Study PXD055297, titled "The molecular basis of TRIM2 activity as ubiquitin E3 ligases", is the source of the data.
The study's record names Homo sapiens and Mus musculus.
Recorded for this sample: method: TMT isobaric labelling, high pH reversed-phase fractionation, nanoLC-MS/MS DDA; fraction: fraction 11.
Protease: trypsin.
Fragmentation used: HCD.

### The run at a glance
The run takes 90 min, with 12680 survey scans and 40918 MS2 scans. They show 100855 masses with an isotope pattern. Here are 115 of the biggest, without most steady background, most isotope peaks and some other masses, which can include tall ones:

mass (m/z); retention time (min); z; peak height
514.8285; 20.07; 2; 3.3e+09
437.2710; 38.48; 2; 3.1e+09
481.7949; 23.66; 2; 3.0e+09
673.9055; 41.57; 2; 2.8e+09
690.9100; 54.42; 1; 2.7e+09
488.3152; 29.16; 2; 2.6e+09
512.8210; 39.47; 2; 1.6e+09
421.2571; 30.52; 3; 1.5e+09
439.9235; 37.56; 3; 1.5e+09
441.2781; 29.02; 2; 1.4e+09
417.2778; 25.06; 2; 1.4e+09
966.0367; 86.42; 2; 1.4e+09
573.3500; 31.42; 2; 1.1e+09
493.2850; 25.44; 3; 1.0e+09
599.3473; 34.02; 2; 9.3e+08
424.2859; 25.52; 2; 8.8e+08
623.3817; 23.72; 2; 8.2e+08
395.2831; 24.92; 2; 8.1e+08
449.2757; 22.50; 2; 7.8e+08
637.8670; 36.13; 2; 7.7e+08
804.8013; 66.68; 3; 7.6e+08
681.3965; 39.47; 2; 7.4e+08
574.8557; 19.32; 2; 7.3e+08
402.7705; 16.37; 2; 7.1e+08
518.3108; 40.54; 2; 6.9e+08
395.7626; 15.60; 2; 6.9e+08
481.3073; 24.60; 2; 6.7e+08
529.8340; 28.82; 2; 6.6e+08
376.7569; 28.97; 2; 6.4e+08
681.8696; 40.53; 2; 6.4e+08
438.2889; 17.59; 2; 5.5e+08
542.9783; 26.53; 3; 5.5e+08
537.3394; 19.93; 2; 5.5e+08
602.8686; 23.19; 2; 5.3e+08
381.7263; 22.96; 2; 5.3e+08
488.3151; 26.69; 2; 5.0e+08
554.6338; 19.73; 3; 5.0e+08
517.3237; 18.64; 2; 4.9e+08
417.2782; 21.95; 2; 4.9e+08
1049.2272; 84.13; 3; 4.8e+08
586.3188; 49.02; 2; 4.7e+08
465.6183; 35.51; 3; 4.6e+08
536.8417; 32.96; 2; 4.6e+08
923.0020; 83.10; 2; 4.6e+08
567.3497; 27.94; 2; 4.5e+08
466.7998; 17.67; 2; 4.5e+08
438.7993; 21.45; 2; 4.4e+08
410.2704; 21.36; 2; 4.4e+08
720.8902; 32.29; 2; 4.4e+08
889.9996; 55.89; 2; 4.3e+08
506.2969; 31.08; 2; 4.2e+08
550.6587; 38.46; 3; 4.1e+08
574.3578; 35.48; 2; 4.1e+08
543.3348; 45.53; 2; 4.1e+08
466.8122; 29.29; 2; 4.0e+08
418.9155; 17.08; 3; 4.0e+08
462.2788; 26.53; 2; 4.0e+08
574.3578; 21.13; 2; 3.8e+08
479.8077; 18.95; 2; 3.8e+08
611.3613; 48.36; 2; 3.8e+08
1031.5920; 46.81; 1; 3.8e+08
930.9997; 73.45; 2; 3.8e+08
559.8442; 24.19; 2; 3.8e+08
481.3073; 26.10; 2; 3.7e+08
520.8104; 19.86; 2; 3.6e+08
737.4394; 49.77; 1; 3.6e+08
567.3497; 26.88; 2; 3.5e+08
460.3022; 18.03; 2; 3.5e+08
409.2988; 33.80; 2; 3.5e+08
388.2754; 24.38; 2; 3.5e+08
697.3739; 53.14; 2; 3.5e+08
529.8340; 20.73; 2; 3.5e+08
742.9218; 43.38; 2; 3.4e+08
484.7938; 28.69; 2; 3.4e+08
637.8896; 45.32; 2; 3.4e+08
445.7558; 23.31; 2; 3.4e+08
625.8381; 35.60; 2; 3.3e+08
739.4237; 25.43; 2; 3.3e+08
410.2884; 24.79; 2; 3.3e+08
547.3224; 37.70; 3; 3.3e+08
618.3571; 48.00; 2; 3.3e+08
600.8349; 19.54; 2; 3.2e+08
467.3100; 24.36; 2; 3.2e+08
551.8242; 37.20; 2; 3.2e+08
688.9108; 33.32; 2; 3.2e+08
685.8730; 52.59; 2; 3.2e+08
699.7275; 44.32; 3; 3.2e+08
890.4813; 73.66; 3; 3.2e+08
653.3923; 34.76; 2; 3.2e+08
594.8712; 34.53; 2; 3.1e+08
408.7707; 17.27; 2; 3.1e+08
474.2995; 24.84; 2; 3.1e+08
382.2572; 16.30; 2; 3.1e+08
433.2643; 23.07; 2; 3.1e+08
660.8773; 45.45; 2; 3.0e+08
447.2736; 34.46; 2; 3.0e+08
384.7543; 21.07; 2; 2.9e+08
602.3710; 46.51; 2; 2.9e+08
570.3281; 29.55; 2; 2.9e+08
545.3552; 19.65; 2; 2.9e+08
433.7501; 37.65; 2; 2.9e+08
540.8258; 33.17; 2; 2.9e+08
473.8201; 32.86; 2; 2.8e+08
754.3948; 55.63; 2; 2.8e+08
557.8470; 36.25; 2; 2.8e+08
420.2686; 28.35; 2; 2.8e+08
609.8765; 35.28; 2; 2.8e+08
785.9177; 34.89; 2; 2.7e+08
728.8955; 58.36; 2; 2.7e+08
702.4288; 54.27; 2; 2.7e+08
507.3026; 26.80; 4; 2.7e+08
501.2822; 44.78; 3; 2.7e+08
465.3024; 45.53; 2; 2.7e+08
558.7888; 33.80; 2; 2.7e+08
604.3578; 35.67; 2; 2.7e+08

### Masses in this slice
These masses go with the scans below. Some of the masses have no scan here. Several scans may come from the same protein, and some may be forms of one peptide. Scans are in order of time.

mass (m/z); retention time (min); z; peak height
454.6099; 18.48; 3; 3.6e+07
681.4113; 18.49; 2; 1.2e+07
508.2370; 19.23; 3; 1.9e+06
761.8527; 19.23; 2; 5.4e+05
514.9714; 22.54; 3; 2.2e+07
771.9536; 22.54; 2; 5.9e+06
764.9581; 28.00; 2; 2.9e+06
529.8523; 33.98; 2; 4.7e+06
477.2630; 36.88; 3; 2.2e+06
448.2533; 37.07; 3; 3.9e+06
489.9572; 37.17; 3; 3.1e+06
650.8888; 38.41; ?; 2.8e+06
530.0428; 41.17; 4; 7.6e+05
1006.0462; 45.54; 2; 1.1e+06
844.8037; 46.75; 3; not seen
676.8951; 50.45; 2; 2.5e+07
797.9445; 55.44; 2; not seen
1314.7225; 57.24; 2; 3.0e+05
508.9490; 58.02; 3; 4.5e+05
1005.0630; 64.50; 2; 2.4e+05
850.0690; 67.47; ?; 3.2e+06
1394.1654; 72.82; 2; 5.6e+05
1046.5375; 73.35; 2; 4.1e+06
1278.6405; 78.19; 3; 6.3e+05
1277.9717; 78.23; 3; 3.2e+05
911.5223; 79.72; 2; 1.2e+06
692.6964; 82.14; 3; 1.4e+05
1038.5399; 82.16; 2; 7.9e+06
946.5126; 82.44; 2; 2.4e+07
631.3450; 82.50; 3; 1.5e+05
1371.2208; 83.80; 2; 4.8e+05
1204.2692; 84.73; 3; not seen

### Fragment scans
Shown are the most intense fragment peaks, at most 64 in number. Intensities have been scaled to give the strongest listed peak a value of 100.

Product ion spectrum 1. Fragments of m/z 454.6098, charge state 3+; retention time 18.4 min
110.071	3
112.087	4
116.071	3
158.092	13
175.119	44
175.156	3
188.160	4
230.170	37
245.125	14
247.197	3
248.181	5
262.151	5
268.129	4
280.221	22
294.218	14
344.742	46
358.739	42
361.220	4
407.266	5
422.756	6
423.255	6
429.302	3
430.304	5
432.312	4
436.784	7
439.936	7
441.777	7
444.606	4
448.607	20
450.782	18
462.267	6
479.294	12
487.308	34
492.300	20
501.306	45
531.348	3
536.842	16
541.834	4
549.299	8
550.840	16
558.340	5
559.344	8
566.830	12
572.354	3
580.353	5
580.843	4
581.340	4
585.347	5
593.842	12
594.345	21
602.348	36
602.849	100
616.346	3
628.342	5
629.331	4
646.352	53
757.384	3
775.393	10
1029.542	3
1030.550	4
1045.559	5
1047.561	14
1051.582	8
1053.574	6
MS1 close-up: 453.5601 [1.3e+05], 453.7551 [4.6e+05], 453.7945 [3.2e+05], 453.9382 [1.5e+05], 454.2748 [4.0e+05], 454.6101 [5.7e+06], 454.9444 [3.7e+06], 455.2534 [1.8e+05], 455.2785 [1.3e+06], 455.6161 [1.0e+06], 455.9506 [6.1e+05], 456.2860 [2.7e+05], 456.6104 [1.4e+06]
Putative peptide: [+229.1629]-K[+229.1629]EPSTVSR
Estimated confidence: 99%
Lower-ranked matches: n/a
Source protein: Microtubule-associated protein 2 (Map2, P20357)
Fragment matches: imm R-NH3 (112.087) | y1-NH3+ (158.092) | y1+ (175.119) | intact tag (230.170) | y2-NH3+ (245.125) | y2+ (262.151) | b1++ (294.218) | b2++ (358.739) | y3+ (361.220) | b3++ (407.266) | b4-H2O++ (441.777) | p-H2O+++ (448.607) | b4++ (450.782) | y4+ (462.267) | b5-H2O++ (492.300) | b5++ (501.306) | b6-H2O++ (541.834) | y5+ (549.299) | b6++ (550.840) | b7-H2O++ (585.347) | y6-H2O+ (628.342) | y6-NH3+ (629.331) | y6+ (646.352) | y7-H2O+ (757.384) | y7+ (775.393)

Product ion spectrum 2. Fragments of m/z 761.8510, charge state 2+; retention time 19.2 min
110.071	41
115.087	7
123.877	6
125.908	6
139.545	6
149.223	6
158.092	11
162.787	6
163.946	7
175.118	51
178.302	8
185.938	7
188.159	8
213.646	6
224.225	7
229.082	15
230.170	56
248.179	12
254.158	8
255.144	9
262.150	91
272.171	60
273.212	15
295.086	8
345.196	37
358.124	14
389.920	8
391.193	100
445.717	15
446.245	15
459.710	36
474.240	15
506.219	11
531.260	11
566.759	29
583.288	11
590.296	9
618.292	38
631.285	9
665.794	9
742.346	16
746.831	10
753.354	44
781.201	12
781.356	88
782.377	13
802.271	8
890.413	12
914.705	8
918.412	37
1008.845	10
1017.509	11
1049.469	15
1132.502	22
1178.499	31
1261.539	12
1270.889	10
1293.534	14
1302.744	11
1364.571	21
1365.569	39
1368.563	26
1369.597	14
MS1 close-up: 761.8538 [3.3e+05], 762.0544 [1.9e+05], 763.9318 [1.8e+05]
Putative peptide: [+229.1629]-DEGSYHVDESR
Estimated confidence: 99%
Lower-ranked matches: n/a
Source protein: Neurexin-1 (Nrxn1, Q9CS84)
Fragment matches: imm H (110.071) | y1-NH3+ (158.092) | y1+ (175.118) | intact tag (230.170) | y2+ (262.150) | b1+ (345.196) | y3+ (391.193) | a2+ (446.245) | b6++ (459.710) | b2+ (474.240) | y4+ (506.219) | b3+ (531.260) | b8++ (566.759) | a4+ (590.296) | b4+ (618.292) | b9++ (631.285) | b10-H2O++ (665.794) | y6+ (742.346) | b5+ (781.356) | a6+ (890.413) | b6+ (918.412) | y9+ (1049.469) | b8+ (1132.502) | y10+ (1178.499) | b9+ (1261.539)

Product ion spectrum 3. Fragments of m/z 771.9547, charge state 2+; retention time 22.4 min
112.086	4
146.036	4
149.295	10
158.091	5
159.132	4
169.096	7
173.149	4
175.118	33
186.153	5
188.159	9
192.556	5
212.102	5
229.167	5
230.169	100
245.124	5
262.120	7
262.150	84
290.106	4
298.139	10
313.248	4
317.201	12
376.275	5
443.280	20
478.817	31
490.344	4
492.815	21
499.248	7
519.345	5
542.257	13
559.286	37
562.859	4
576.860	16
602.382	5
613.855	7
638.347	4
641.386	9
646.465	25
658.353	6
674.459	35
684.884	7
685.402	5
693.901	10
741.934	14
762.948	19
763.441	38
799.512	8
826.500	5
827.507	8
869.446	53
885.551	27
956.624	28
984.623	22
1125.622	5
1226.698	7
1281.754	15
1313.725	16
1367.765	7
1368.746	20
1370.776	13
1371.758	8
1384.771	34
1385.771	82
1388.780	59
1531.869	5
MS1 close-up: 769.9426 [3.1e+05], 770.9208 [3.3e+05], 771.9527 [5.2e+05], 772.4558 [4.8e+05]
Putative peptide: [+229.1629]-SK[+229.1629]PNVPAESR
Estimated confidence: 99%
Lower-ranked matches: n/a
Source protein: Serine/arginine-rich splicing factor 4 (Srsf4, Q8VE97)
Fragment matches: imm R-NH3 (112.086) | y1-NH3+ (158.091) | int(PA) (169.096) | y1+ (175.118) | int(PN) (212.102) | intact tag (230.169) | y2-NH3+ (245.124) | y2+ (262.150) | int(PAE) (298.139) | b1+ (317.201) | b5++ (492.815) | y5-NH3+ (542.257) | y5+ (559.286) | b7++ (576.860) | y9++ (613.855) | b8++ (641.386) | a2+ (646.465) | y6+ (658.353) | b2+ (674.459) | p-H2O++ (762.948) | p-NH3++ (763.441) | y8+ (869.446) | b4+ (885.551) | a5+ (956.624) | b5+ (984.623) | y9+ (1226.698) | b8+ (1281.754)

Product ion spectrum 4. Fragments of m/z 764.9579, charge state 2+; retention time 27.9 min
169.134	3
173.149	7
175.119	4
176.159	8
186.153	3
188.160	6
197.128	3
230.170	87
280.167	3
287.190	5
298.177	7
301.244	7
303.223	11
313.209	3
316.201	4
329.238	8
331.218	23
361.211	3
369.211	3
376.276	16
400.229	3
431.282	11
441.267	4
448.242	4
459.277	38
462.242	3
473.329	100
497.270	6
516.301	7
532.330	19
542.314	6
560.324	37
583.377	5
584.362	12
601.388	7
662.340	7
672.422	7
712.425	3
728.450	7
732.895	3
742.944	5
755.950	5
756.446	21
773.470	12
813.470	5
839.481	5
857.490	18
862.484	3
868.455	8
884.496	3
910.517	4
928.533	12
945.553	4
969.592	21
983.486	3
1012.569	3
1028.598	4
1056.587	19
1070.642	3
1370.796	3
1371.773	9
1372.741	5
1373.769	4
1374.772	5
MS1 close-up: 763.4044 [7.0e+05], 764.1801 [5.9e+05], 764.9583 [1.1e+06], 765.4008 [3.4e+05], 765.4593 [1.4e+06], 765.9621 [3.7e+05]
Putative peptide: [+229.1629]-TQTPVTAQPK[+229.1629]
Estimated confidence: 99%
Lower-ranked matches: n/a
Source protein: Cytoplasmic dynein 1 intermediate chain 2 (Dync1i2, O88487)
Fragment matches: int(PV-CO) (169.134) | int(PV) (197.128) | intact tag (230.170) | int(TPV-H2O) (280.167) | int(TPV) (298.177) | a1+ (303.223) | b1+ (331.218) | int(PVTA) (369.211) | y1+ (376.276) | a2+ (431.282) | b2-H2O+ (441.267) | b2+ (459.277) | y2+ (473.329) | int(PVTAQ) (497.270) | a3+ (532.330) | b3-H2O+ (542.314) | b3+ (560.324) | y3-H2O+ (583.377) | y3-NH3+ (584.362) | y3+ (601.388) | y4+ (672.422) | a5+ (728.450) | p-H2O++ (755.950) | b5+ (756.446) | y5+ (773.470) | b6-H2O+ (839.481) | b6+ (857.490) | b7-H2O+ (910.517) | b7+ (928.533) | y7+ (969.592) | a8+ (1028.598) | b8+ (1056.587) | y8+ (1070.642)

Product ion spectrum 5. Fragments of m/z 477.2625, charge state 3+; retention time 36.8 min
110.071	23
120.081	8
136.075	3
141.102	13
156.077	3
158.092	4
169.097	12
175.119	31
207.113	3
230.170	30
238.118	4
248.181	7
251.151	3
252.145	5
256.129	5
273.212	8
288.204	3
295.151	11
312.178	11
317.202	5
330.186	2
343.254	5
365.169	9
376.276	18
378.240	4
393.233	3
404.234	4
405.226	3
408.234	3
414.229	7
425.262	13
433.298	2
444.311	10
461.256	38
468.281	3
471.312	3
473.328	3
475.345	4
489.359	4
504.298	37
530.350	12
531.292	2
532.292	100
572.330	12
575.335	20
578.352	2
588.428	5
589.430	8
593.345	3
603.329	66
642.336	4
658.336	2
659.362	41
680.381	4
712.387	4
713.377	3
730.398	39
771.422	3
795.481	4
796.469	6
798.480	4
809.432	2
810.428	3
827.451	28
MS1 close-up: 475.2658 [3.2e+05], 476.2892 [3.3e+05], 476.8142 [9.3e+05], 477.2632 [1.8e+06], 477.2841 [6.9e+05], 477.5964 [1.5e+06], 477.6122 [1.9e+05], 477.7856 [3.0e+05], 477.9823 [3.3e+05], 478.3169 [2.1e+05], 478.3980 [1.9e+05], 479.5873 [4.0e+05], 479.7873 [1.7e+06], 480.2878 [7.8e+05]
Putative peptide: [+229.1629]-SSGAAPASFLHR
Estimated confidence: 99%
Lower-ranked matches: n/a
Source protein: Inactive hydroxysteroid dehydrogenase-like protein 1 (Hsdl1, Q8BTX9)
Fragment matches: imm H (110.071) | imm F (120.081) | int(AP-CO) (141.102) | y1-NH3+ (158.092) | int(AP) (169.097) | y1+ (175.119) | intact tag (230.170) | int(PAS-H2O) (238.118) | int(LH) (251.151) | int(PAS) (256.129) | y2-NH3+ (295.151) | y2+ (312.178) | b1+ (317.202) | y5++ (330.186) | b2+ (404.234) | y7-H2O++ (405.226) | y3-NH3+ (408.234) | y7++ (414.229) | y3+ (425.262) | b3+ (461.256) | a4+ (504.298) | b4+ (532.292) | y4+ (572.330) | a5+ (575.335) | b5+ (603.329) | y5-NH3+ (642.336) | y5+ (659.362) | y6-H2O+ (712.387) | y6-NH3+ (713.377) | y6+ (730.398) | b7+ (771.422) | y7-NH3+ (810.428) | y7+ (827.451)

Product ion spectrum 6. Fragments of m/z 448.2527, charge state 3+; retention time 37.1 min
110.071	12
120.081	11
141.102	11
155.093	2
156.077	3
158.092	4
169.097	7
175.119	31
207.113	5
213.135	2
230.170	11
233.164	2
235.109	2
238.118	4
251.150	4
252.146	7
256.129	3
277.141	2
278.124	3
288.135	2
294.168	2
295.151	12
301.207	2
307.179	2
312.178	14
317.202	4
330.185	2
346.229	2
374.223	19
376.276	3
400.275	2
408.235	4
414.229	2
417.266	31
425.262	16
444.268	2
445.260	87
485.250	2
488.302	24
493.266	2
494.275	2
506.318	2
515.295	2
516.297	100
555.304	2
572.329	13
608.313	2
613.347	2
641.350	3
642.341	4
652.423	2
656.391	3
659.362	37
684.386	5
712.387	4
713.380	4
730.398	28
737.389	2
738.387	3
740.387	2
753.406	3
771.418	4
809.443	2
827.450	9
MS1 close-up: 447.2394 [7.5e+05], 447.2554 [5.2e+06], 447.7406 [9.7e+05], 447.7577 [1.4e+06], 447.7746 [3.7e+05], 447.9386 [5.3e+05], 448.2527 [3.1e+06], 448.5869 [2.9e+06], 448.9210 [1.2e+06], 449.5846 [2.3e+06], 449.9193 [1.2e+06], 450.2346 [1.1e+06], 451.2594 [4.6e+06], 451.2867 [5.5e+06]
Relative to scan 5, this peptide measures about 87.03 Da lighter. Shared peaks include that scan's y2+, y3+, y4+, y5+, y5++, y6+, y7+ and y7++. Shifted by that mass: that scan's b3+ to 374.223 (b2+ here), b4+ to 445.260 (b3+ here), b5+ to 516.297 (b4+ here), b7+ to 684.386 (b6+ here).
Putative peptide: [+229.1629]-SGAAPASFLHR
Estimated confidence: 99%
Lower-ranked matches: n/a
Source protein: Inactive hydroxysteroid dehydrogenase-like protein 1 (Hsdl1, Q8BTX9)
Fragment matches: imm H (110.071) | imm F (120.081) | int(AP-CO) (141.102) | y1-NH3+ (158.092) | int(AP) (169.097) | y1+ (175.119) | int(SF-CO) (207.113) | y3++ (213.135) | intact tag (230.170) | int(SF) (235.109) | int(PAS-H2O) (238.118) | int(LH) (251.150) | int(PAS) (256.129) | y2-H2O+ (294.168) | y2-NH3+ (295.151) | y2+ (312.178) | b1+ (317.202) | y5++ (330.185) | a2+ (346.229) | b2+ (374.223) | y3-NH3+ (408.235) | y7++ (414.229) | a3+ (417.266) | y3+ (425.262) | b3+ (445.260) | int(SFLH) (485.250) | a4+ (488.302) | b4+ (516.297) | y4-NH3+ (555.304) | y4+ (572.329) | b5+ (613.347) | y5-H2O+ (641.350) | y5-NH3+ (642.341) | a6+ (656.391) | y5+ (659.362) | b6+ (684.386) | y6-H2O+ (712.387) | y6+ (730.398) | b7-H2O+ (753.406) | b7+ (771.418) | y7-H2O+ (809.443) | y7+ (827.450)

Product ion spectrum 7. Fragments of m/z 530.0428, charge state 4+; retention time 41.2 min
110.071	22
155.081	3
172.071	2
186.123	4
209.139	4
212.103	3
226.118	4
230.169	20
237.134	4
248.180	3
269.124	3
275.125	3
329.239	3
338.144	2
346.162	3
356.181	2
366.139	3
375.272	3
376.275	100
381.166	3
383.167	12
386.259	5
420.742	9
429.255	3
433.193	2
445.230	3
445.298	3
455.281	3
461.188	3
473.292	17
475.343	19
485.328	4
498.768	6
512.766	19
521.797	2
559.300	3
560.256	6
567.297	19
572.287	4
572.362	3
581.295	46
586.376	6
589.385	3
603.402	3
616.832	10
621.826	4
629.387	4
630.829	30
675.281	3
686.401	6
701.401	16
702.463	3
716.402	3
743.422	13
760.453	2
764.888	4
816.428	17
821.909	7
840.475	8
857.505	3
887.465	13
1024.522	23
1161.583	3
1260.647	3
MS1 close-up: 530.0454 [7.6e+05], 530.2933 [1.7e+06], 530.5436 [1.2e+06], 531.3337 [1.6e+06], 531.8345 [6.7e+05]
Putative peptide: [+229.1629]-VGSLDN[+0.9840]AHHVPGGGNVK[+229.1629]
Estimated confidence: 99%
Lower-ranked matches: n/a
Source protein: Microtubule-associated protein 2 (Map2, P20357)
Fragment matches: imm H (110.071) | int(PG) (155.081) | int(GN) (172.071) | int(HV-CO) (209.139) | int(PGG) (212.103) | intact tag (230.169) | int(HV) (237.134) | int(PGGG) (269.124) | int(HH) (275.125) | b1+ (329.239) | int(AHH) (346.162) | y1+ (376.275) | int(PGGGN) (383.167) | b2+ (386.259) | y7-NH3++ (420.742) | y7++ (429.255) | int(AHHV) (445.230) | a3+ (445.298) | b3-H2O+ (455.281) | int(N[+0.9840]AHH) (461.188) | b3+ (473.292) | y2+ (475.343) | b8++ (512.766) | b9-H2O++ (572.287) | y3-NH3+ (572.362) | b9++ (581.295) | b4+ (586.376) | y3+ (589.385) | b10-H2O++ (621.826) | y4-NH3+ (629.387) | b10++ (630.829) | y5-NH3+ (686.401) | b5+ (701.401) | y6-NH3+ (743.422) | y6+ (760.453) | b14++ (764.888) | b6+ (816.428) | b15++ (821.909) | y7-NH3+ (840.475) | y7+ (857.505) | b7+ (887.465) | b8+ (1024.522) | b9+ (1161.583) | b10+ (1260.647)

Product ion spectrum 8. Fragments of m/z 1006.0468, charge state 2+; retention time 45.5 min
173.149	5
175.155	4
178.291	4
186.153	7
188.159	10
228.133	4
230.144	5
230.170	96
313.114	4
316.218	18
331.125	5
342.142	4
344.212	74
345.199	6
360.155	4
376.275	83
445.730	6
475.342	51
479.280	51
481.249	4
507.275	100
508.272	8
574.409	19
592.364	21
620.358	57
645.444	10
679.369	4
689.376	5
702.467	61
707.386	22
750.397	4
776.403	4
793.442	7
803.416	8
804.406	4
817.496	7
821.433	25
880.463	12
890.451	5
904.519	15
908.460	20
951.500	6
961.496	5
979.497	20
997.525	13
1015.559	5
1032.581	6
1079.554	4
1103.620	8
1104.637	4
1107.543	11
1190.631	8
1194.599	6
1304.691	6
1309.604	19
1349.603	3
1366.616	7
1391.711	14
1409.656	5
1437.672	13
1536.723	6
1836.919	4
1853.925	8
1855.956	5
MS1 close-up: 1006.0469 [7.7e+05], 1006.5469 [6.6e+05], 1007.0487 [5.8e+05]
Putative peptide: [+229.1629]-NYISNSAQSN[+0.9840]GAVVK[+229.1629]
Estimated confidence: 99%
Lower-ranked matches: n/a
Source protein: Neurexin-1 (Nrxn1, Q9CS84) (or a close relative)
Fragment matches: int(GAV) (228.133) | intact tag (230.170) | int(QSN[+0.9840]-H2O) (313.114) | a1+ (316.218) | int(QSN[+0.9840]) (331.125) | b1+ (344.212) | y1+ (376.275) | y2+ (475.342) | a2+ (479.280) | b2+ (507.275) | y3+ (574.409) | a3+ (592.364) | b3+ (620.358) | y4+ (645.444) | b4-H2O+ (689.376) | y5+ (702.467) | b4+ (707.386) | b5-H2O+ (803.416) | b5-NH3+ (804.406) | y6+ (817.496) | b5+ (821.433) | a6+ (880.463) | b6-H2O+ (890.451) | y7+ (904.519) | b6+ (908.460) | a7+ (951.500) | b7-H2O+ (961.496) | b7+ (979.497) | p-NH3++ (997.525) | y8-NH3+ (1015.559) | y8+ (1032.581) | a8+ (1079.554) | y9+ (1103.620) | b8+ (1107.543) | y10+ (1190.631) | b9+ (1194.599) | y11+ (1304.691) | b10+ (1309.604) | b11-NH3+ (1349.603) | b11+ (1366.616) | y12+ (1391.711) | b12+ (1437.672) | b13+ (1536.723)

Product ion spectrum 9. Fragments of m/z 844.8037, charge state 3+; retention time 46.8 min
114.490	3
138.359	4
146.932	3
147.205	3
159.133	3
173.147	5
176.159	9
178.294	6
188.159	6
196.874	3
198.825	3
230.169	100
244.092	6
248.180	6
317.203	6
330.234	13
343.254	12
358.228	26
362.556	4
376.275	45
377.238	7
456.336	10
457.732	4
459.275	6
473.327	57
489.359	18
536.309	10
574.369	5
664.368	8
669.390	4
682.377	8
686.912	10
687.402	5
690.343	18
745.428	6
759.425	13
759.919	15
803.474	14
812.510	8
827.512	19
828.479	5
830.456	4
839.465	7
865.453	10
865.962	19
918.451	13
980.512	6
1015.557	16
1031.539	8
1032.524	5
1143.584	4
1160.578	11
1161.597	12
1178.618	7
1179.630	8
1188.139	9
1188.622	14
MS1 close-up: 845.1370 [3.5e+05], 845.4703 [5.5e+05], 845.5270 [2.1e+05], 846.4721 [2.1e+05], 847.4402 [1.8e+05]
Putative peptide: [+229.1629]-QTC[+57.0215]AVELEK[+229.1629]PDTQTPK[+229.1629]
Estimated confidence: 99%
Lower-ranked matches: n/a
Source protein: Nuclear protein MDM1 (Mdm1, Q9D067)
Fragment matches: intact tag (230.169) | a1+ (330.234) | b1+ (358.228) | y1+ (376.275) | b2+ (459.275) | y2+ (473.327) | y3+ (574.369) | y8++ (686.912) | b4+ (690.343) | b9++ (759.425) | y5+ (803.474) | b11++ (865.453) | b11++ isotope (865.962) | b6+ (918.451) | y7+ (1015.557) | b7+ (1031.539) | b8+ (1160.578)

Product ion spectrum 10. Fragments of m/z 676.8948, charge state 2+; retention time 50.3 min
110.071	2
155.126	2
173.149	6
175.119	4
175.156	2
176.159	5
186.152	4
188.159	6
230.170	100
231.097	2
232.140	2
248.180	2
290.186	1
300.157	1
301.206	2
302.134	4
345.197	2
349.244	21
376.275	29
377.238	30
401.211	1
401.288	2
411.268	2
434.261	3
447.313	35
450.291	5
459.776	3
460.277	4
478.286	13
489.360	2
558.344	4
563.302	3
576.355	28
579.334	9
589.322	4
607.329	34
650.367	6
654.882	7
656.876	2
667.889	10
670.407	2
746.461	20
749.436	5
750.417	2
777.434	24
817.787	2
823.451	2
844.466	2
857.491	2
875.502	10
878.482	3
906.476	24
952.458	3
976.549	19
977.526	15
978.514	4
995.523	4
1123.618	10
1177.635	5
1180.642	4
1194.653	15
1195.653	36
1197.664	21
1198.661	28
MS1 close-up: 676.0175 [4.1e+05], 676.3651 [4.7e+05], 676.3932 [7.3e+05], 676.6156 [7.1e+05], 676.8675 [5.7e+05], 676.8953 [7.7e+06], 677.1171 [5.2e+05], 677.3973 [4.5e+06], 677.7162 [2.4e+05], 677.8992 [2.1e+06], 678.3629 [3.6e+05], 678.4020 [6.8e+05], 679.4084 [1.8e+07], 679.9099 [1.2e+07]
Putative peptide: [+229.1629]-FTEAVEAK[+229.1629]
Estimated confidence: 99%
Lower-ranked matches: n/a
Source protein: Prohibitin 1 (Phb1, P67778)
Fragment matches: intact tag (230.170) | int(TE) (231.097) | int(EAV) (300.157) | int(TEA) (302.134) | a1+ (349.244) | y1+ (376.275) | b1+ (377.238) | y2+ (447.313) | a2+ (450.291) | b2-H2O+ (460.277) | b2+ (478.286) | y3-H2O+ (558.344) | y3+ (576.355) | a3+ (579.334) | b3-H2O+ (589.322) | b3+ (607.329) | p-H2O++ (667.889) | y5+ (746.461) | a5+ (749.436) | b5+ (777.434) | y6-H2O+ (857.491) | y6+ (875.502) | a6+ (878.482) | b6+ (906.476) | y7+ (976.549)

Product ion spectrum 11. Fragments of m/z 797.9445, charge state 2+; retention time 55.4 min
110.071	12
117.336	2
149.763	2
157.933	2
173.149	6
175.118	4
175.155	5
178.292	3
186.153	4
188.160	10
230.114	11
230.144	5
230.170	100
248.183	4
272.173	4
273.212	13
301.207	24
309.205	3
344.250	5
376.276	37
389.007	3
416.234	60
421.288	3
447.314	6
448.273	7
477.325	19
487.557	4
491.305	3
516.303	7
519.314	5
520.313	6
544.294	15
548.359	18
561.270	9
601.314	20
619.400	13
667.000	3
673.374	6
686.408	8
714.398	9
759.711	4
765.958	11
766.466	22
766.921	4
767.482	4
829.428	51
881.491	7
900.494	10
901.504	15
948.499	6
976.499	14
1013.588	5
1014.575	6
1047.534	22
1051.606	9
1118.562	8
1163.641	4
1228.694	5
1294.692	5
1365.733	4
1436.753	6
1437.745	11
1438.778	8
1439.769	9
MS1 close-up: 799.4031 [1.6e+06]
Putative peptide: [+229.1629]-ADQGLDFAATK[+229.1629]
Estimated confidence: 99%
Lower-ranked matches: n/a
Source protein: Microtubule-associated protein 2 (Map2, P20357)
Fragment matches: intact tag (230.170) | a1+ (273.212) | b1+ (301.207) | y1+ (376.276) | b2+ (416.234) | y2+ (477.325) | a3+ (516.303) | b3+ (544.294) | y3+ (548.359) | b4+ (601.314) | y4+ (619.400) | a5+ (686.408) | b5+ (714.398) | y5+ (766.466) | b6+ (829.428) | y6+ (881.491) | a7+ (948.499) | b7+ (976.499) | b8+ (1047.534) | y8+ (1051.606) | b9+ (1118.562) | y10+ (1294.692)

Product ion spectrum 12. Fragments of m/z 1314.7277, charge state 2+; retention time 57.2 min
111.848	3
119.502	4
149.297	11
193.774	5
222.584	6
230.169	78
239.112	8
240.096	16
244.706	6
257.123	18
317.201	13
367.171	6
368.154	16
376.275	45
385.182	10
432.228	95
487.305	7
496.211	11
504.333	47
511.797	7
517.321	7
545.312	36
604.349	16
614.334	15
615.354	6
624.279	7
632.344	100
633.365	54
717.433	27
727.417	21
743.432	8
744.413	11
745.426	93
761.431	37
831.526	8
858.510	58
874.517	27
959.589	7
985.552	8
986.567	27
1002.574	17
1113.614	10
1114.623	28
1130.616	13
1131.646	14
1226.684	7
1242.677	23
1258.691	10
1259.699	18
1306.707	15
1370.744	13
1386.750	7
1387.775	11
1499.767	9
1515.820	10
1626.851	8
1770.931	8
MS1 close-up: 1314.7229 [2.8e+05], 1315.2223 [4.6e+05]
Putative peptide: [+229.1629]-SDLSLIQQQQQQQLQEQK[+229.1629]
Estimated confidence: 99%
Lower-ranked matches: n/a
Source protein: Isoform 2 of Protein FAM171B (Fam171b, Q14CH0-2)
Fragment matches: intact tag (230.169) | int(QQ) (257.123) | b1+ (317.201) | y1+ (376.275) | int(QQQ) (385.182) | b2+ (432.228) | y2-NH3+ (487.305) | y2+ (504.333) | a3+ (517.321) | b3+ (545.312) | a4+ (604.349) | b4-H2O+ (614.334) | b4+ (632.344) | a5+ (717.433) | b5-H2O+ (727.417) | y4-NH3+ (744.413) | b5+ (745.426) | y4+ (761.431) | b6+ (858.510) | y5+ (874.517) | y6-NH3+ (985.552) | b7+ (986.567) | y6+ (1002.574) | y7-NH3+ (1113.614) | b8+ (1114.623) | b9+ (1242.677) | y8+ (1258.691) | b10+ (1370.744) | y9+ (1386.750) | b12+ (1626.851) | y12+ (1770.931)

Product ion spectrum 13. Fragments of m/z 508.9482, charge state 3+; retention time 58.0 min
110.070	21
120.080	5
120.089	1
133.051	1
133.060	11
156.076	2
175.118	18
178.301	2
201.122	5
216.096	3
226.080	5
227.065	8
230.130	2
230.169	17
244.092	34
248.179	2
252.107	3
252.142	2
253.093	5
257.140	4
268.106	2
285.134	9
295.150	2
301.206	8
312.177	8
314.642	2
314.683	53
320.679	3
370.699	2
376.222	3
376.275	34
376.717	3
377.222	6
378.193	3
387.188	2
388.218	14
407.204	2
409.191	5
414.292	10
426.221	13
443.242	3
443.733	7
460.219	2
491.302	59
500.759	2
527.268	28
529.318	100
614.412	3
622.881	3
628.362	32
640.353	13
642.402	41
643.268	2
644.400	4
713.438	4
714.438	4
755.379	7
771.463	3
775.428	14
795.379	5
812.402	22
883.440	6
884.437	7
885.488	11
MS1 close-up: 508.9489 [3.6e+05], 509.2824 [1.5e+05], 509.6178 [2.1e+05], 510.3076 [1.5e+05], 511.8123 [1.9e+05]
Putative peptide: [+229.1629]-ALDLAGDLTNHR
Estimated confidence: 99%
Lower-ranked matches: n/a
Source protein: Nuclear protein MDM1 (Mdm1, Q9D067)
Fragment matches: imm H (110.070) | y1+ (175.118) | int(TN) (216.096) | intact tag (230.169) | int(AGD) (244.092) | int(NH) (252.107) | y2-NH3+ (295.150) | b1+ (301.206) | y2+ (312.177) | y5++ (320.679) | y6++ (378.193) | int(GDLT) (387.188) | y3-NH3+ (409.191) | b2+ (414.292) | y3+ (426.221) | y4+ (527.268) | b3+ (529.318) | a4+ (614.412) | y5+ (640.353) | b4+ (642.402) | b5+ (713.438) | y6+ (755.379) | y7-NH3+ (795.379) | y7+ (812.402) | y8+ (883.440) | y8+ isotope (884.437) | b7+ (885.488)

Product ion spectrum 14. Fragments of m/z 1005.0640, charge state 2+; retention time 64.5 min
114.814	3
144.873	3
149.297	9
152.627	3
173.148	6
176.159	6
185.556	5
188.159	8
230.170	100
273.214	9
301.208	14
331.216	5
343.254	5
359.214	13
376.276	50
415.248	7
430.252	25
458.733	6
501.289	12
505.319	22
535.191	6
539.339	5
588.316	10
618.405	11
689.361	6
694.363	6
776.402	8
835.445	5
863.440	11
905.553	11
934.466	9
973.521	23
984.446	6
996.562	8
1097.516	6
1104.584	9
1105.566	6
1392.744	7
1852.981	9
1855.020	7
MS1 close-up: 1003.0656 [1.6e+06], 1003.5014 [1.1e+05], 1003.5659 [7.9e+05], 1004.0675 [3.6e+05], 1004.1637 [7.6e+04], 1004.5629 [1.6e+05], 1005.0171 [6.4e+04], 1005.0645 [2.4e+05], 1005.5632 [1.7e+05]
Putative peptide: [+229.1629]-AEASTSSAAVSSLIEK[+229.1629]
Estimated confidence: 99%
Lower-ranked matches: n/a
Source protein: FYVE, RhoGEF and PH domain-containing protein 1 (Fgd1, P52734)
Fragment matches: intact tag (230.170) | a1+ (273.214) | b1+ (301.208) | y1+ (376.276) | b2+ (430.252) | b3+ (501.289) | y2+ (505.319) | b4+ (588.316) | y3+ (618.405) | b5+ (689.361) | b6+ (776.402) | b7+ (863.440) | y6+ (905.553) | b8+ (934.466) | p-NH3++ (996.562) | b10+ (1104.584)

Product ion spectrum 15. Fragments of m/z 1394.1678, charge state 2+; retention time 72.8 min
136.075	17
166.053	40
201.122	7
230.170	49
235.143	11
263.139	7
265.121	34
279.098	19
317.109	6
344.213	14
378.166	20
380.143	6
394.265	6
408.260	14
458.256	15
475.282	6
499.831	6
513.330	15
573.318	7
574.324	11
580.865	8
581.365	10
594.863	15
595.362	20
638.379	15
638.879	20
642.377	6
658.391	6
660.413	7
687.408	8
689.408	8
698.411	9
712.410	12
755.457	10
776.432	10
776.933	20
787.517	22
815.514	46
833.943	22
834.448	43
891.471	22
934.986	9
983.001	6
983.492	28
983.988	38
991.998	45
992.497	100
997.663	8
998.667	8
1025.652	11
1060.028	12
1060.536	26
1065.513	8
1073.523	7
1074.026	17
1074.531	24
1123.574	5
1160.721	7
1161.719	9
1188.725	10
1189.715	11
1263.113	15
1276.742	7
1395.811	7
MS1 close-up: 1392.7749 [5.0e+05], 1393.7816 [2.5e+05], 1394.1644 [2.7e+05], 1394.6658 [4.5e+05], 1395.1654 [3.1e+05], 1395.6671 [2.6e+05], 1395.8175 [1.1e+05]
Putative peptide: [+229.1629]-NNK[+229.1629]PLYSFEDNSDYVYDVM[+15.9949]
Estimated confidence: 99%
Lower-ranked matches: n/a
Source protein: Cytoplasmic dynein 1 intermediate chain 2 (Dync1i2, O88487)
Fragment matches: imm Y (136.075) | y1+ (166.053) | y2-CH4SO+ (201.122) | intact tag (230.170) | y2+ (265.121) | int(DNS) (317.109) | b1+ (344.213) | int(DYV) (378.166) | y3+ (380.143) | b2+ (458.256) | b9++ (776.432) | a3+ (787.517) | b3+ (815.514) | b10++ (833.943) | b10++ isotope (834.448) | b13-H2O++ (983.001) | b13-NH3++ (983.492) | b13-NH3++ isotope (983.988) | b13++ (991.998) | b13++ isotope (992.497) | b5+ (1025.652) | b14++ (1073.523) | b14++ isotope (1074.026) | b14++ 2nd isotope (1074.531) | a6+ (1160.721) | a6+ isotope (1161.719) | b6+ (1188.725)

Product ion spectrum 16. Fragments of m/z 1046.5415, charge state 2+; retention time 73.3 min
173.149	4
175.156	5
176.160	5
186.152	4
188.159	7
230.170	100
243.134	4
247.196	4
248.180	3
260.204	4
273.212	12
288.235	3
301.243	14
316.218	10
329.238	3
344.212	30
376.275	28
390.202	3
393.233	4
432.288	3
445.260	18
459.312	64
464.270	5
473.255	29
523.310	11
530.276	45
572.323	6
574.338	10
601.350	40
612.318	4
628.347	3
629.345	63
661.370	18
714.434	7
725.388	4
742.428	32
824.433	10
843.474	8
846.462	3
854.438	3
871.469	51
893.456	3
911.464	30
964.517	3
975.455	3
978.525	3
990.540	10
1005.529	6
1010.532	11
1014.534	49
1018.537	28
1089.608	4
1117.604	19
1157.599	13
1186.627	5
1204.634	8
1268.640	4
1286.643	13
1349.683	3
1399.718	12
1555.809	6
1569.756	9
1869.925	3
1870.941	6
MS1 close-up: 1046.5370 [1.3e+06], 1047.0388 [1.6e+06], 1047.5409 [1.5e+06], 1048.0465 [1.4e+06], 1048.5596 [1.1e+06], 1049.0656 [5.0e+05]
Putative peptide: [+229.1629]-NEGVIEFVSYSDM[+15.9949]K[+229.1629]
Estimated confidence: 99%
Lower-ranked matches: n/a
Source protein: Serine/arginine-rich splicing factor 4 (Srsf4, Q8VE97)
Fragment matches: intact tag (230.170) | int(IE) (243.134) | a1+ (316.218) | b1+ (344.212) | y1+ (376.275) | int(IEF) (390.202) | a2+ (445.260) | y2-CH4SO+ (459.312) | b2+ (473.255) | y2+ (523.310) | b3+ (530.276) | y3-CH4SO+ (574.338) | a4+ (601.350) | b4-NH3+ (612.318) | b4+ (629.345) | y4-CH4SO+ (661.370) | a5+ (714.434) | b5+ (742.428) | y5-CH4SO+ (824.433) | a6+ (843.474) | b6-NH3+ (854.438) | b6+ (871.469) | y6-CH4SO+ (911.464) | y6+ (975.455) | a7+ (990.540) | y7-CH4SO+ (1010.532) | p-CH4SO++ (1014.534) | b7+ (1018.537) | a8+ (1089.608) | b8+ (1117.604) | y8-CH4SO+ (1157.599) | b9-H2O+ (1186.627) | b9+ (1204.634) | y9-CH4SO+ (1286.643) | b10-H2O+ (1349.683) | y10-CH4SO+ (1399.718) | y12-CH4SO+ (1555.809) | b12+ (1569.756)

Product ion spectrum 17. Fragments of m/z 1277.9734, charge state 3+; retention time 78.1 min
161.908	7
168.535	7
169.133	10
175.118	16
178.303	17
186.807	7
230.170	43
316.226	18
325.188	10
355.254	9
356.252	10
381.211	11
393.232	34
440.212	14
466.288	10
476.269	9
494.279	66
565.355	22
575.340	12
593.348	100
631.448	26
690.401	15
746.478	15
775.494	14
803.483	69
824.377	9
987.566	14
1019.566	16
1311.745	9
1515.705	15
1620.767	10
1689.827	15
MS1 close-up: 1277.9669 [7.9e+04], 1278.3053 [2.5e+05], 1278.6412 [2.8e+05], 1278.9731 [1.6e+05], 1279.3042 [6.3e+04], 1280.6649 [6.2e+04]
Putative peptide: [+229.1629]-YTVPLPSPVQDSENLSGESGSFYEGTDDK[+229.1629]VR
Estimated confidence: 90%
Lower-ranked matches: n/a
Source protein: Microtubule-associated protein 2 (Map2, P20357)
Fragment matches: y1+ (175.118) | intact tag (230.170) | y3++ (316.226) | int(PVQ) (325.188) | int(PSPV) (381.211) | b1+ (393.232) | int(PVQD) (440.212) | a2+ (466.288) | b2-H2O+ (476.269) | b2+ (494.279) | a3+ (565.355) | b3-H2O+ (575.340) | b3+ (593.348) | y3+ (631.448) | b4+ (690.401) | a5+ (775.494) | b5+ (803.483) | b7+ (987.566) | y7+ (1019.566) | b10+ (1311.745) | y13+ (1689.827)

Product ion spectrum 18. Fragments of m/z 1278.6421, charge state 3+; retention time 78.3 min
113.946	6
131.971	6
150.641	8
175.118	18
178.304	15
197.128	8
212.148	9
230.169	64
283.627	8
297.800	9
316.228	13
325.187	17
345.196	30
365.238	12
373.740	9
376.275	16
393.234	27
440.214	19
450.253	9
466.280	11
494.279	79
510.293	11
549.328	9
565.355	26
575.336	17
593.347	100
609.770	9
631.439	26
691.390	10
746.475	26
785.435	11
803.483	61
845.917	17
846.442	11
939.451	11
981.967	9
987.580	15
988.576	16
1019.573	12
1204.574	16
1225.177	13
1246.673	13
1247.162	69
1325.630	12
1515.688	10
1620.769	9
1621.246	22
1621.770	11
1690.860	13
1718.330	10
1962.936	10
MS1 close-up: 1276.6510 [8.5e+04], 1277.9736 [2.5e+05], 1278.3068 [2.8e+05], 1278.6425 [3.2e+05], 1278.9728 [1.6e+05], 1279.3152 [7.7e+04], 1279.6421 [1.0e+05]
Putative peptide: [+229.1629]-YTVPLPSPVQDSENLSGESGSFYEGTDDK[+229.1629]VR with an M+2 precursor
Estimated confidence: 85%
Lower-ranked matches: anything else 15%
Source protein: Microtubule-associated protein 2 (Map2, P20357)
Fragment matches: y1+ (175.118) | int(VP) (197.128) | intact tag (230.169) | y3++ (316.228) | int(PVQ) (325.187) | a1+ (365.238) | y4++ (373.740) | b1+ (393.234) | int(PVQD) (440.214) | a2+ (466.280) | b2+ (494.279) | y7++ (510.293) | a3+ (565.355) | b3-H2O+ (575.336) | b3+ (593.347) | y3+ (631.439) | y4+ (746.475) | b5+ (803.483) | y16++ (981.967) | b7+ (987.580) | b7+ isotope (988.576) | y7+ (1019.573) | y16+ (1962.936)

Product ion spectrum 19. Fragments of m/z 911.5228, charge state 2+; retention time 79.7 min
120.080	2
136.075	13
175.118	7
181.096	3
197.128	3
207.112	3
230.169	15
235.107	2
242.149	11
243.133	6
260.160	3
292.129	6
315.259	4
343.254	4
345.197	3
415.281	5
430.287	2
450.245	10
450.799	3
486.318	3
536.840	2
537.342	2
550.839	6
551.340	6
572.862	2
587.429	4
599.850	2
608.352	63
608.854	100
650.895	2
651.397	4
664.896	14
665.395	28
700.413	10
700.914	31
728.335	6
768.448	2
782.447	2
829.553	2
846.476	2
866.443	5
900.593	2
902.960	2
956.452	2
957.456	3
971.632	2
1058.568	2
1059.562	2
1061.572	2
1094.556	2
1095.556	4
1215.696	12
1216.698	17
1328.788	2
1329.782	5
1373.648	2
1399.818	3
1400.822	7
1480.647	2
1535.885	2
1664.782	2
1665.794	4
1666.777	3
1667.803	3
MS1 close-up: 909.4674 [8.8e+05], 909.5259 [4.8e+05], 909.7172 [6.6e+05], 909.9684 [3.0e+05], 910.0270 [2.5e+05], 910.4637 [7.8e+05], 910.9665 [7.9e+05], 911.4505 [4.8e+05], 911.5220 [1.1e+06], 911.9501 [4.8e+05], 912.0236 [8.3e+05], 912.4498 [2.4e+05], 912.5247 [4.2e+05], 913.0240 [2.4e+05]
Putative peptide: [+229.1629]-K[+229.1629]LEAAEDIAYQL
Estimated confidence: 99%
Lower-ranked matches: n/a
Source protein: Prohibitin 1 (Phb1, P67778)
Fragment matches: imm Y (136.075) | intact tag (230.169) | y2-H2O+ (242.149) | y2-NH3+ (243.133) | y2+ (260.160) | b6++ (550.839) | b6++ isotope (551.340) | b1+ (587.429) | b7++ (608.352) | b8++ (664.896) | b9++ (700.413) | b3+ (829.553) | b4+ (900.593) | b5+ (971.632) | b7+ (1215.696) | b7+ isotope (1216.698) | b8+ (1328.788) | b9+ (1399.818)

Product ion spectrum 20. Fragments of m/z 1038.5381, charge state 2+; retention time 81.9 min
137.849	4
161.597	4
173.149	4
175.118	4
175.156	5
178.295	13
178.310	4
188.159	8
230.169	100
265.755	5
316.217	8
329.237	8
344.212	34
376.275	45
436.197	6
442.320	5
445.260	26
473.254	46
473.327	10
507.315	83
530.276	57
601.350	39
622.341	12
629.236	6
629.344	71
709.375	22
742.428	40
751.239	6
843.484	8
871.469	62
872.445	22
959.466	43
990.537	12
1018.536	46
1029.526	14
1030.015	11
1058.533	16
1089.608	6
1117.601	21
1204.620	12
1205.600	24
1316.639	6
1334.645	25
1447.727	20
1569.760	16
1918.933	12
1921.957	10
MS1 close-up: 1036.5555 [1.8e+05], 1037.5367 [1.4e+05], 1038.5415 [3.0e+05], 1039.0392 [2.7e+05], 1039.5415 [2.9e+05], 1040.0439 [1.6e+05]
Relative to scan 16, the neutral mass is about 16.01 Da lighter. Recurring here: scan 16's b3+, b4+, b5+, b6+, b7+, b8+, b12+ and y1+. Shifted by that mass: that scan's y2+ to 507.315, y6+ to 959.466.
Putative peptide: [+229.1629]-NEGVIEFVSYSDMK[+229.1629]
Estimated confidence: 99%
Lower-ranked matches: n/a
Source protein: Serine/arginine-rich splicing factor 4 (Srsf4, Q8VE97)
Fragment matches: intact tag (230.169) | a1+ (316.217) | b1+ (344.212) | y1+ (376.275) | a2+ (445.260) | b2+ (473.254) | y2+ (507.315) | b3+ (530.276) | a4+ (601.350) | y3+ (622.341) | b4+ (629.344) | y4+ (709.375) | b5+ (742.428) | b6+ (871.469) | y5+ (872.445) | y6+ (959.466) | a7+ (990.537) | b7+ (1018.536) | p-H2O++ (1029.526) | p-NH3++ (1030.015) | y7+ (1058.533) | a8+ (1089.608) | b8+ (1117.601) | y8+ (1205.600) | y9-H2O+ (1316.639) | y9+ (1334.645) | y10+ (1447.727) | b12+ (1569.760)

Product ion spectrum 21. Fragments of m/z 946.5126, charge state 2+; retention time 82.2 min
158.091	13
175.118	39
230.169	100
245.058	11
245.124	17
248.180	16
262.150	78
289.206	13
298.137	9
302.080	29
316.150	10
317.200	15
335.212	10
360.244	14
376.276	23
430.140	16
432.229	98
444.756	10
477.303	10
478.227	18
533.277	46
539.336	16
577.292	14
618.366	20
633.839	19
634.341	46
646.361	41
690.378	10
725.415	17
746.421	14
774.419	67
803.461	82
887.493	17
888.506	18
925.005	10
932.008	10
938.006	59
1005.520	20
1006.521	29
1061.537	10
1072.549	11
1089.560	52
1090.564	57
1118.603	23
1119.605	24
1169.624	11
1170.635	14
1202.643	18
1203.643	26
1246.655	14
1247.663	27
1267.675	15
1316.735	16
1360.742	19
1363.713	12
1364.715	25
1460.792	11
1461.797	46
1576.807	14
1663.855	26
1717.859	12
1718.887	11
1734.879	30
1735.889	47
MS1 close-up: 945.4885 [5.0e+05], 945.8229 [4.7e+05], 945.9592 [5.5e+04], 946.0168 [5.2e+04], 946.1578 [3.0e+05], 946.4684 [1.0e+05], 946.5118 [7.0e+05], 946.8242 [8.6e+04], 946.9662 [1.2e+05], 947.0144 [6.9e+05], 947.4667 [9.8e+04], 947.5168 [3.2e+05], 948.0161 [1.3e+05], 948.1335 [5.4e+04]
Putative peptide: [+229.1629]-SDTLQISDLLVSESR
Estimated confidence: 99%
Lower-ranked matches: n/a
Source protein: Microtubule-associated protein 2 (Map2, P20357)
Fragment matches: y1-NH3+ (158.091) | y1+ (175.118) | intact tag (230.169) | y2-NH3+ (245.124) | y2+ (262.150) | a1+ (289.206) | int(ISD-H2O) (298.137) | int(ISD) (316.150) | b1+ (317.200) | b2+ (432.229) | y4+ (478.227) | b3+ (533.277) | y5+ (577.292) | a4+ (618.366) | b4+ (646.361) | y6+ (690.378) | a5+ (746.421) | b5+ (774.419) | y7+ (803.461) | b6+ (887.493) | y9+ (1005.520) | b8+ (1089.560) | b8+ isotope (1090.564) | y10+ (1118.603) | y10+ isotope (1119.605) | b9+ (1202.643) | b9+ isotope (1203.643) | y11+ (1246.655) | y13+ (1460.792)

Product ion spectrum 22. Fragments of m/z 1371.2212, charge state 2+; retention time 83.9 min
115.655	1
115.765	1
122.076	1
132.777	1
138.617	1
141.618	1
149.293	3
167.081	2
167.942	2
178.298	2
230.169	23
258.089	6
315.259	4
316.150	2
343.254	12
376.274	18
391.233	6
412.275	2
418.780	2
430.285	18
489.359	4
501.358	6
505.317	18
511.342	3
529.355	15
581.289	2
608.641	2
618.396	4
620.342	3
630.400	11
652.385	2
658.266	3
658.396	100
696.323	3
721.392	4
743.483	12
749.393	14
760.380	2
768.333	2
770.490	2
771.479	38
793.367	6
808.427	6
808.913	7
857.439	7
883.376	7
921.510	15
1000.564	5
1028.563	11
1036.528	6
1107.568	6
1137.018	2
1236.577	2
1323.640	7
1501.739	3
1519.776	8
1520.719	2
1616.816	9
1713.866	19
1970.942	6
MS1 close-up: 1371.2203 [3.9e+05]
Putative peptide: [+229.1629]-LSVEIPC[+57.0215]PPPVSEADLSTDEK[+229.1629]
Estimated confidence: 99%
Lower-ranked matches: n/a
Source protein: Microtubule-associated protein 2 (Map2, P20357)
Fragment matches: intact tag (230.169) | int(PC[+57.0215]) (258.089) | a1+ (315.259) | int(SVE) (316.150) | b1+ (343.254) | y1+ (376.274) | int(PPPV) (391.233) | b2-H2O+ (412.275) | b2+ (430.285) | a3+ (501.358) | y2+ (505.317) | b3-H2O+ (511.342) | b3+ (529.355) | int(PPVSEA) (581.289) | y3+ (620.342) | a4+ (630.400) | b4+ (658.396) | y4+ (721.392) | a5+ (743.483) | y12++ (760.380) | b5+ (771.479) | y5+ (808.427) | y13++ (808.913) | y14++ (857.439) | y6+ (921.510) | a7+ (1000.564) | b7+ (1028.563) | y7+ (1036.528) | y8+ (1107.568) | y10+ (1323.640) | y12-H2O+ (1501.739) | y12+ (1519.776) | y13+ (1616.816) | y14+ (1713.866) | y16+ (1970.942)

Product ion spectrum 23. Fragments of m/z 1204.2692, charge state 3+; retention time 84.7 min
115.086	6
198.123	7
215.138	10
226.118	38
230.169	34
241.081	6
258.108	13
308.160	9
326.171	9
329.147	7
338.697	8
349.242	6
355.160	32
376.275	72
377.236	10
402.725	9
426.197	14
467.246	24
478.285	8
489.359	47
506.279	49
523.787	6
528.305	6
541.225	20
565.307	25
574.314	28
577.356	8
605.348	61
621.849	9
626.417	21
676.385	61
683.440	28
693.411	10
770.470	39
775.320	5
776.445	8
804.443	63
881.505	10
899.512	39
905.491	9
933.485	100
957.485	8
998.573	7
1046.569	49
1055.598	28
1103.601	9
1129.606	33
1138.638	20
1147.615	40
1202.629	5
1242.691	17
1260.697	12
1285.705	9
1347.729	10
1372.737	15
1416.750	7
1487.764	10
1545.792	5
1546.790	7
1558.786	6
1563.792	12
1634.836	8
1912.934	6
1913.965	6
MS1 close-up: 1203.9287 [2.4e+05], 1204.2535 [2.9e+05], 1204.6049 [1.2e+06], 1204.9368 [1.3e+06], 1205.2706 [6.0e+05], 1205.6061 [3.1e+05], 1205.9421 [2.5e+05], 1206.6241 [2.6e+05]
Putative peptide: [+229.1629]-FEVAQELTLSSEAPQEADSFM[+15.9949]GVESGHIK[+229.1629]
Estimated confidence: 99%
Lower-ranked matches: n/a
Source protein: Microtubule-associated protein 2 (Map2, P20357)
Fragment matches: int(PQ-CO) (198.123) | int(LT) (215.138) | int(PQ) (226.118) | intact tag (230.169) | int(QE) (258.108) | int(AQE) (329.147) | a1+ (349.242) | int(PQE) (355.160) | y1+ (376.275) | b1+ (377.236) | int(EAPQ) (426.197) | a2+ (478.285) | y2+ (489.359) | b2+ (506.279) | y8++ (528.305) | int(PQEAD) (541.225) | a3+ (577.356) | b3+ (605.348) | y3+ (626.417) | b4+ (676.385) | y4+ (683.440) | y5+ (770.470) | a5+ (776.445) | b5+ (804.443) | y6-H2O+ (881.505) | y6+ (899.512) | a6+ (905.491) | b6+ (933.485) | y7+ (998.573) | b7+ (1046.569) | y8+ (1055.598) | b8-H2O+ (1129.606) | y9-CH4SO+ (1138.638) | b8+ (1147.615) | y9+ (1202.629) | b9-H2O+ (1242.691) | b9+ (1260.697) | y10-CH4SO+ (1285.705) | b10+ (1347.729) | y11-CH4SO+ (1372.737) | b11-H2O+ (1416.750) | y12-CH4SO+ (1487.764) | b12-H2O+ (1545.792) | b12-NH3+ (1546.790) | b12+ (1563.792) | b13+ (1634.836)

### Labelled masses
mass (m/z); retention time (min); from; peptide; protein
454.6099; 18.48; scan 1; [+229.1629]-K[+229.1629]EPSTVSR; Map2
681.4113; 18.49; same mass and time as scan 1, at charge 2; [+229.1629]-K[+229.1629]EPSTVSR; Map2
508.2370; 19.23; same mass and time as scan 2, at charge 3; [+229.1629]-DEGSYHVDESR; Nrxn1
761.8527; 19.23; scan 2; [+229.1629]-DEGSYHVDESR; Nrxn1
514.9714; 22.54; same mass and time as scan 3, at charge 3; [+229.1629]-SK[+229.1629]PNVPAESR; Srsf4
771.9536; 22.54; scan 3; [+229.1629]-SK[+229.1629]PNVPAESR; Srsf4
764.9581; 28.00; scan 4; [+229.1629]-TQTPVTAQPK[+229.1629]; Dync1i2
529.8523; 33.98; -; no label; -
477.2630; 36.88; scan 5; [+229.1629]-SSGAAPASFLHR; Hsdl1
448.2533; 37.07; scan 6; [+229.1629]-SGAAPASFLHR; Hsdl1
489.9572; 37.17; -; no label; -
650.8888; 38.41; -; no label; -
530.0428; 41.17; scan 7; [+229.1629]-VGSLDN[+0.9840]AHHVPGGGNVK[+229.1629]; Map2
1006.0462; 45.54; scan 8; [+229.1629]-NYISNSAQSN[+0.9840]GAVVK[+229.1629]; Nrxn1 (or a close relative)
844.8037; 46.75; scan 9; [+229.1629]-QTC[+57.0215]AVELEK[+229.1629]PDTQTPK[+229.1629]; Mdm1
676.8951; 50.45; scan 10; [+229.1629]-FTEAVEAK[+229.1629]; Phb1
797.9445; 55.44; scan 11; [+229.1629]-ADQGLDFAATK[+229.1629]; Map2
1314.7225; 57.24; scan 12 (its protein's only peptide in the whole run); [+229.1629]-SDLSLIQQQQQQQLQEQK[+229.1629]; Fam171b (rests on one peptide)
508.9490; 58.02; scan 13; [+229.1629]-ALDLAGDLTNHR; Mdm1
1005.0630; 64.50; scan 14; [+229.1629]-AEASTSSAAVSSLIEK[+229.1629]; Fgd1
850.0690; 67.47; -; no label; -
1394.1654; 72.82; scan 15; [+229.1629]-NNK[+229.1629]PLYSFEDNSDYVYDVM[+15.9949]; Dync1i2
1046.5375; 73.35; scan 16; [+229.1629]-NEGVIEFVSYSDM[+15.9949]K[+229.1629]; Srsf4
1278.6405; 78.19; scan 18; [+229.1629]-YTVPLPSPVQDSENLSGESGSFYEGTDDK[+229.1629]VR with an M+2 precursor; Map2
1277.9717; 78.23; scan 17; [+229.1629]-YTVPLPSPVQDSENLSGESGSFYEGTDDK[+229.1629]VR; Map2
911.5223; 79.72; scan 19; [+229.1629]-K[+229.1629]LEAAEDIAYQL; Phb1
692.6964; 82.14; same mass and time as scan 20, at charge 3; [+229.1629]-NEGVIEFVSYSDMK[+229.1629]; Srsf4
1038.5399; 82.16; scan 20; [+229.1629]-NEGVIEFVSYSDMK[+229.1629]; Srsf4
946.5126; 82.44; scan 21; [+229.1629]-SDTLQISDLLVSESR; Map2
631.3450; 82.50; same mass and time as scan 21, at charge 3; [+229.1629]-SDTLQISDLLVSESR; Map2
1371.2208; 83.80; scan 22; [+229.1629]-LSVEIPC[+57.0215]PPPVSEADLSTDEK[+229.1629]; Map2
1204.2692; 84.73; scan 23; [+229.1629]-FEVAQELTLSSEAPQEADSFM[+15.9949]GVESGHIK[+229.1629]; Map2

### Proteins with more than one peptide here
- Scans 1, 7, 11, 17, 18, 21, 22 and 23: 7 peptides of Microtubule-associated protein 2 (Map2, P20357). These scans cover residues 877-907, 1036-1046, 1078-1106, 1175-1195, 1258-1272, 1453-1460 and 1741-1757 of its 1828 residues.
- Scans 2 and 8: 2 peptides of Neurexin-1 (Nrxn1, Q9CS84). These scans cover residues 1466-1491 of its 1514 residues. 1 of the peptides could also come from a close relative.
- Scans 3, 16 and 20: 2 peptides of Serine/arginine-rich splicing factor 4 (Srsf4, Q8VE97). These scans cover residues 141-154 and 445-454 of its 489 residues.
- Scans 4 and 15: 2 peptides of Cytoplasmic dynein 1 intermediate chain 2 (Dync1i2, O88487). These scans cover residues 134-143 and 487-505 of its 612 residues.
- Scans 5 and 6: 2 peptides of Inactive hydroxysteroid dehydrogenase-like protein 1 (Hsdl1, Q8BTX9). These scans cover residues 253-264 of its 330 residues.
- Scans 9 and 13: 2 peptides of Nuclear protein MDM1 (Mdm1, Q9D067). These scans cover residues 390-401 and 474-489 of its 708 residues.
- Scans 10 and 19: 2 peptides of Prohibitin 1 (Phb1, P67778). These scans cover residues 179-186 and 240-251 of its 272 residues.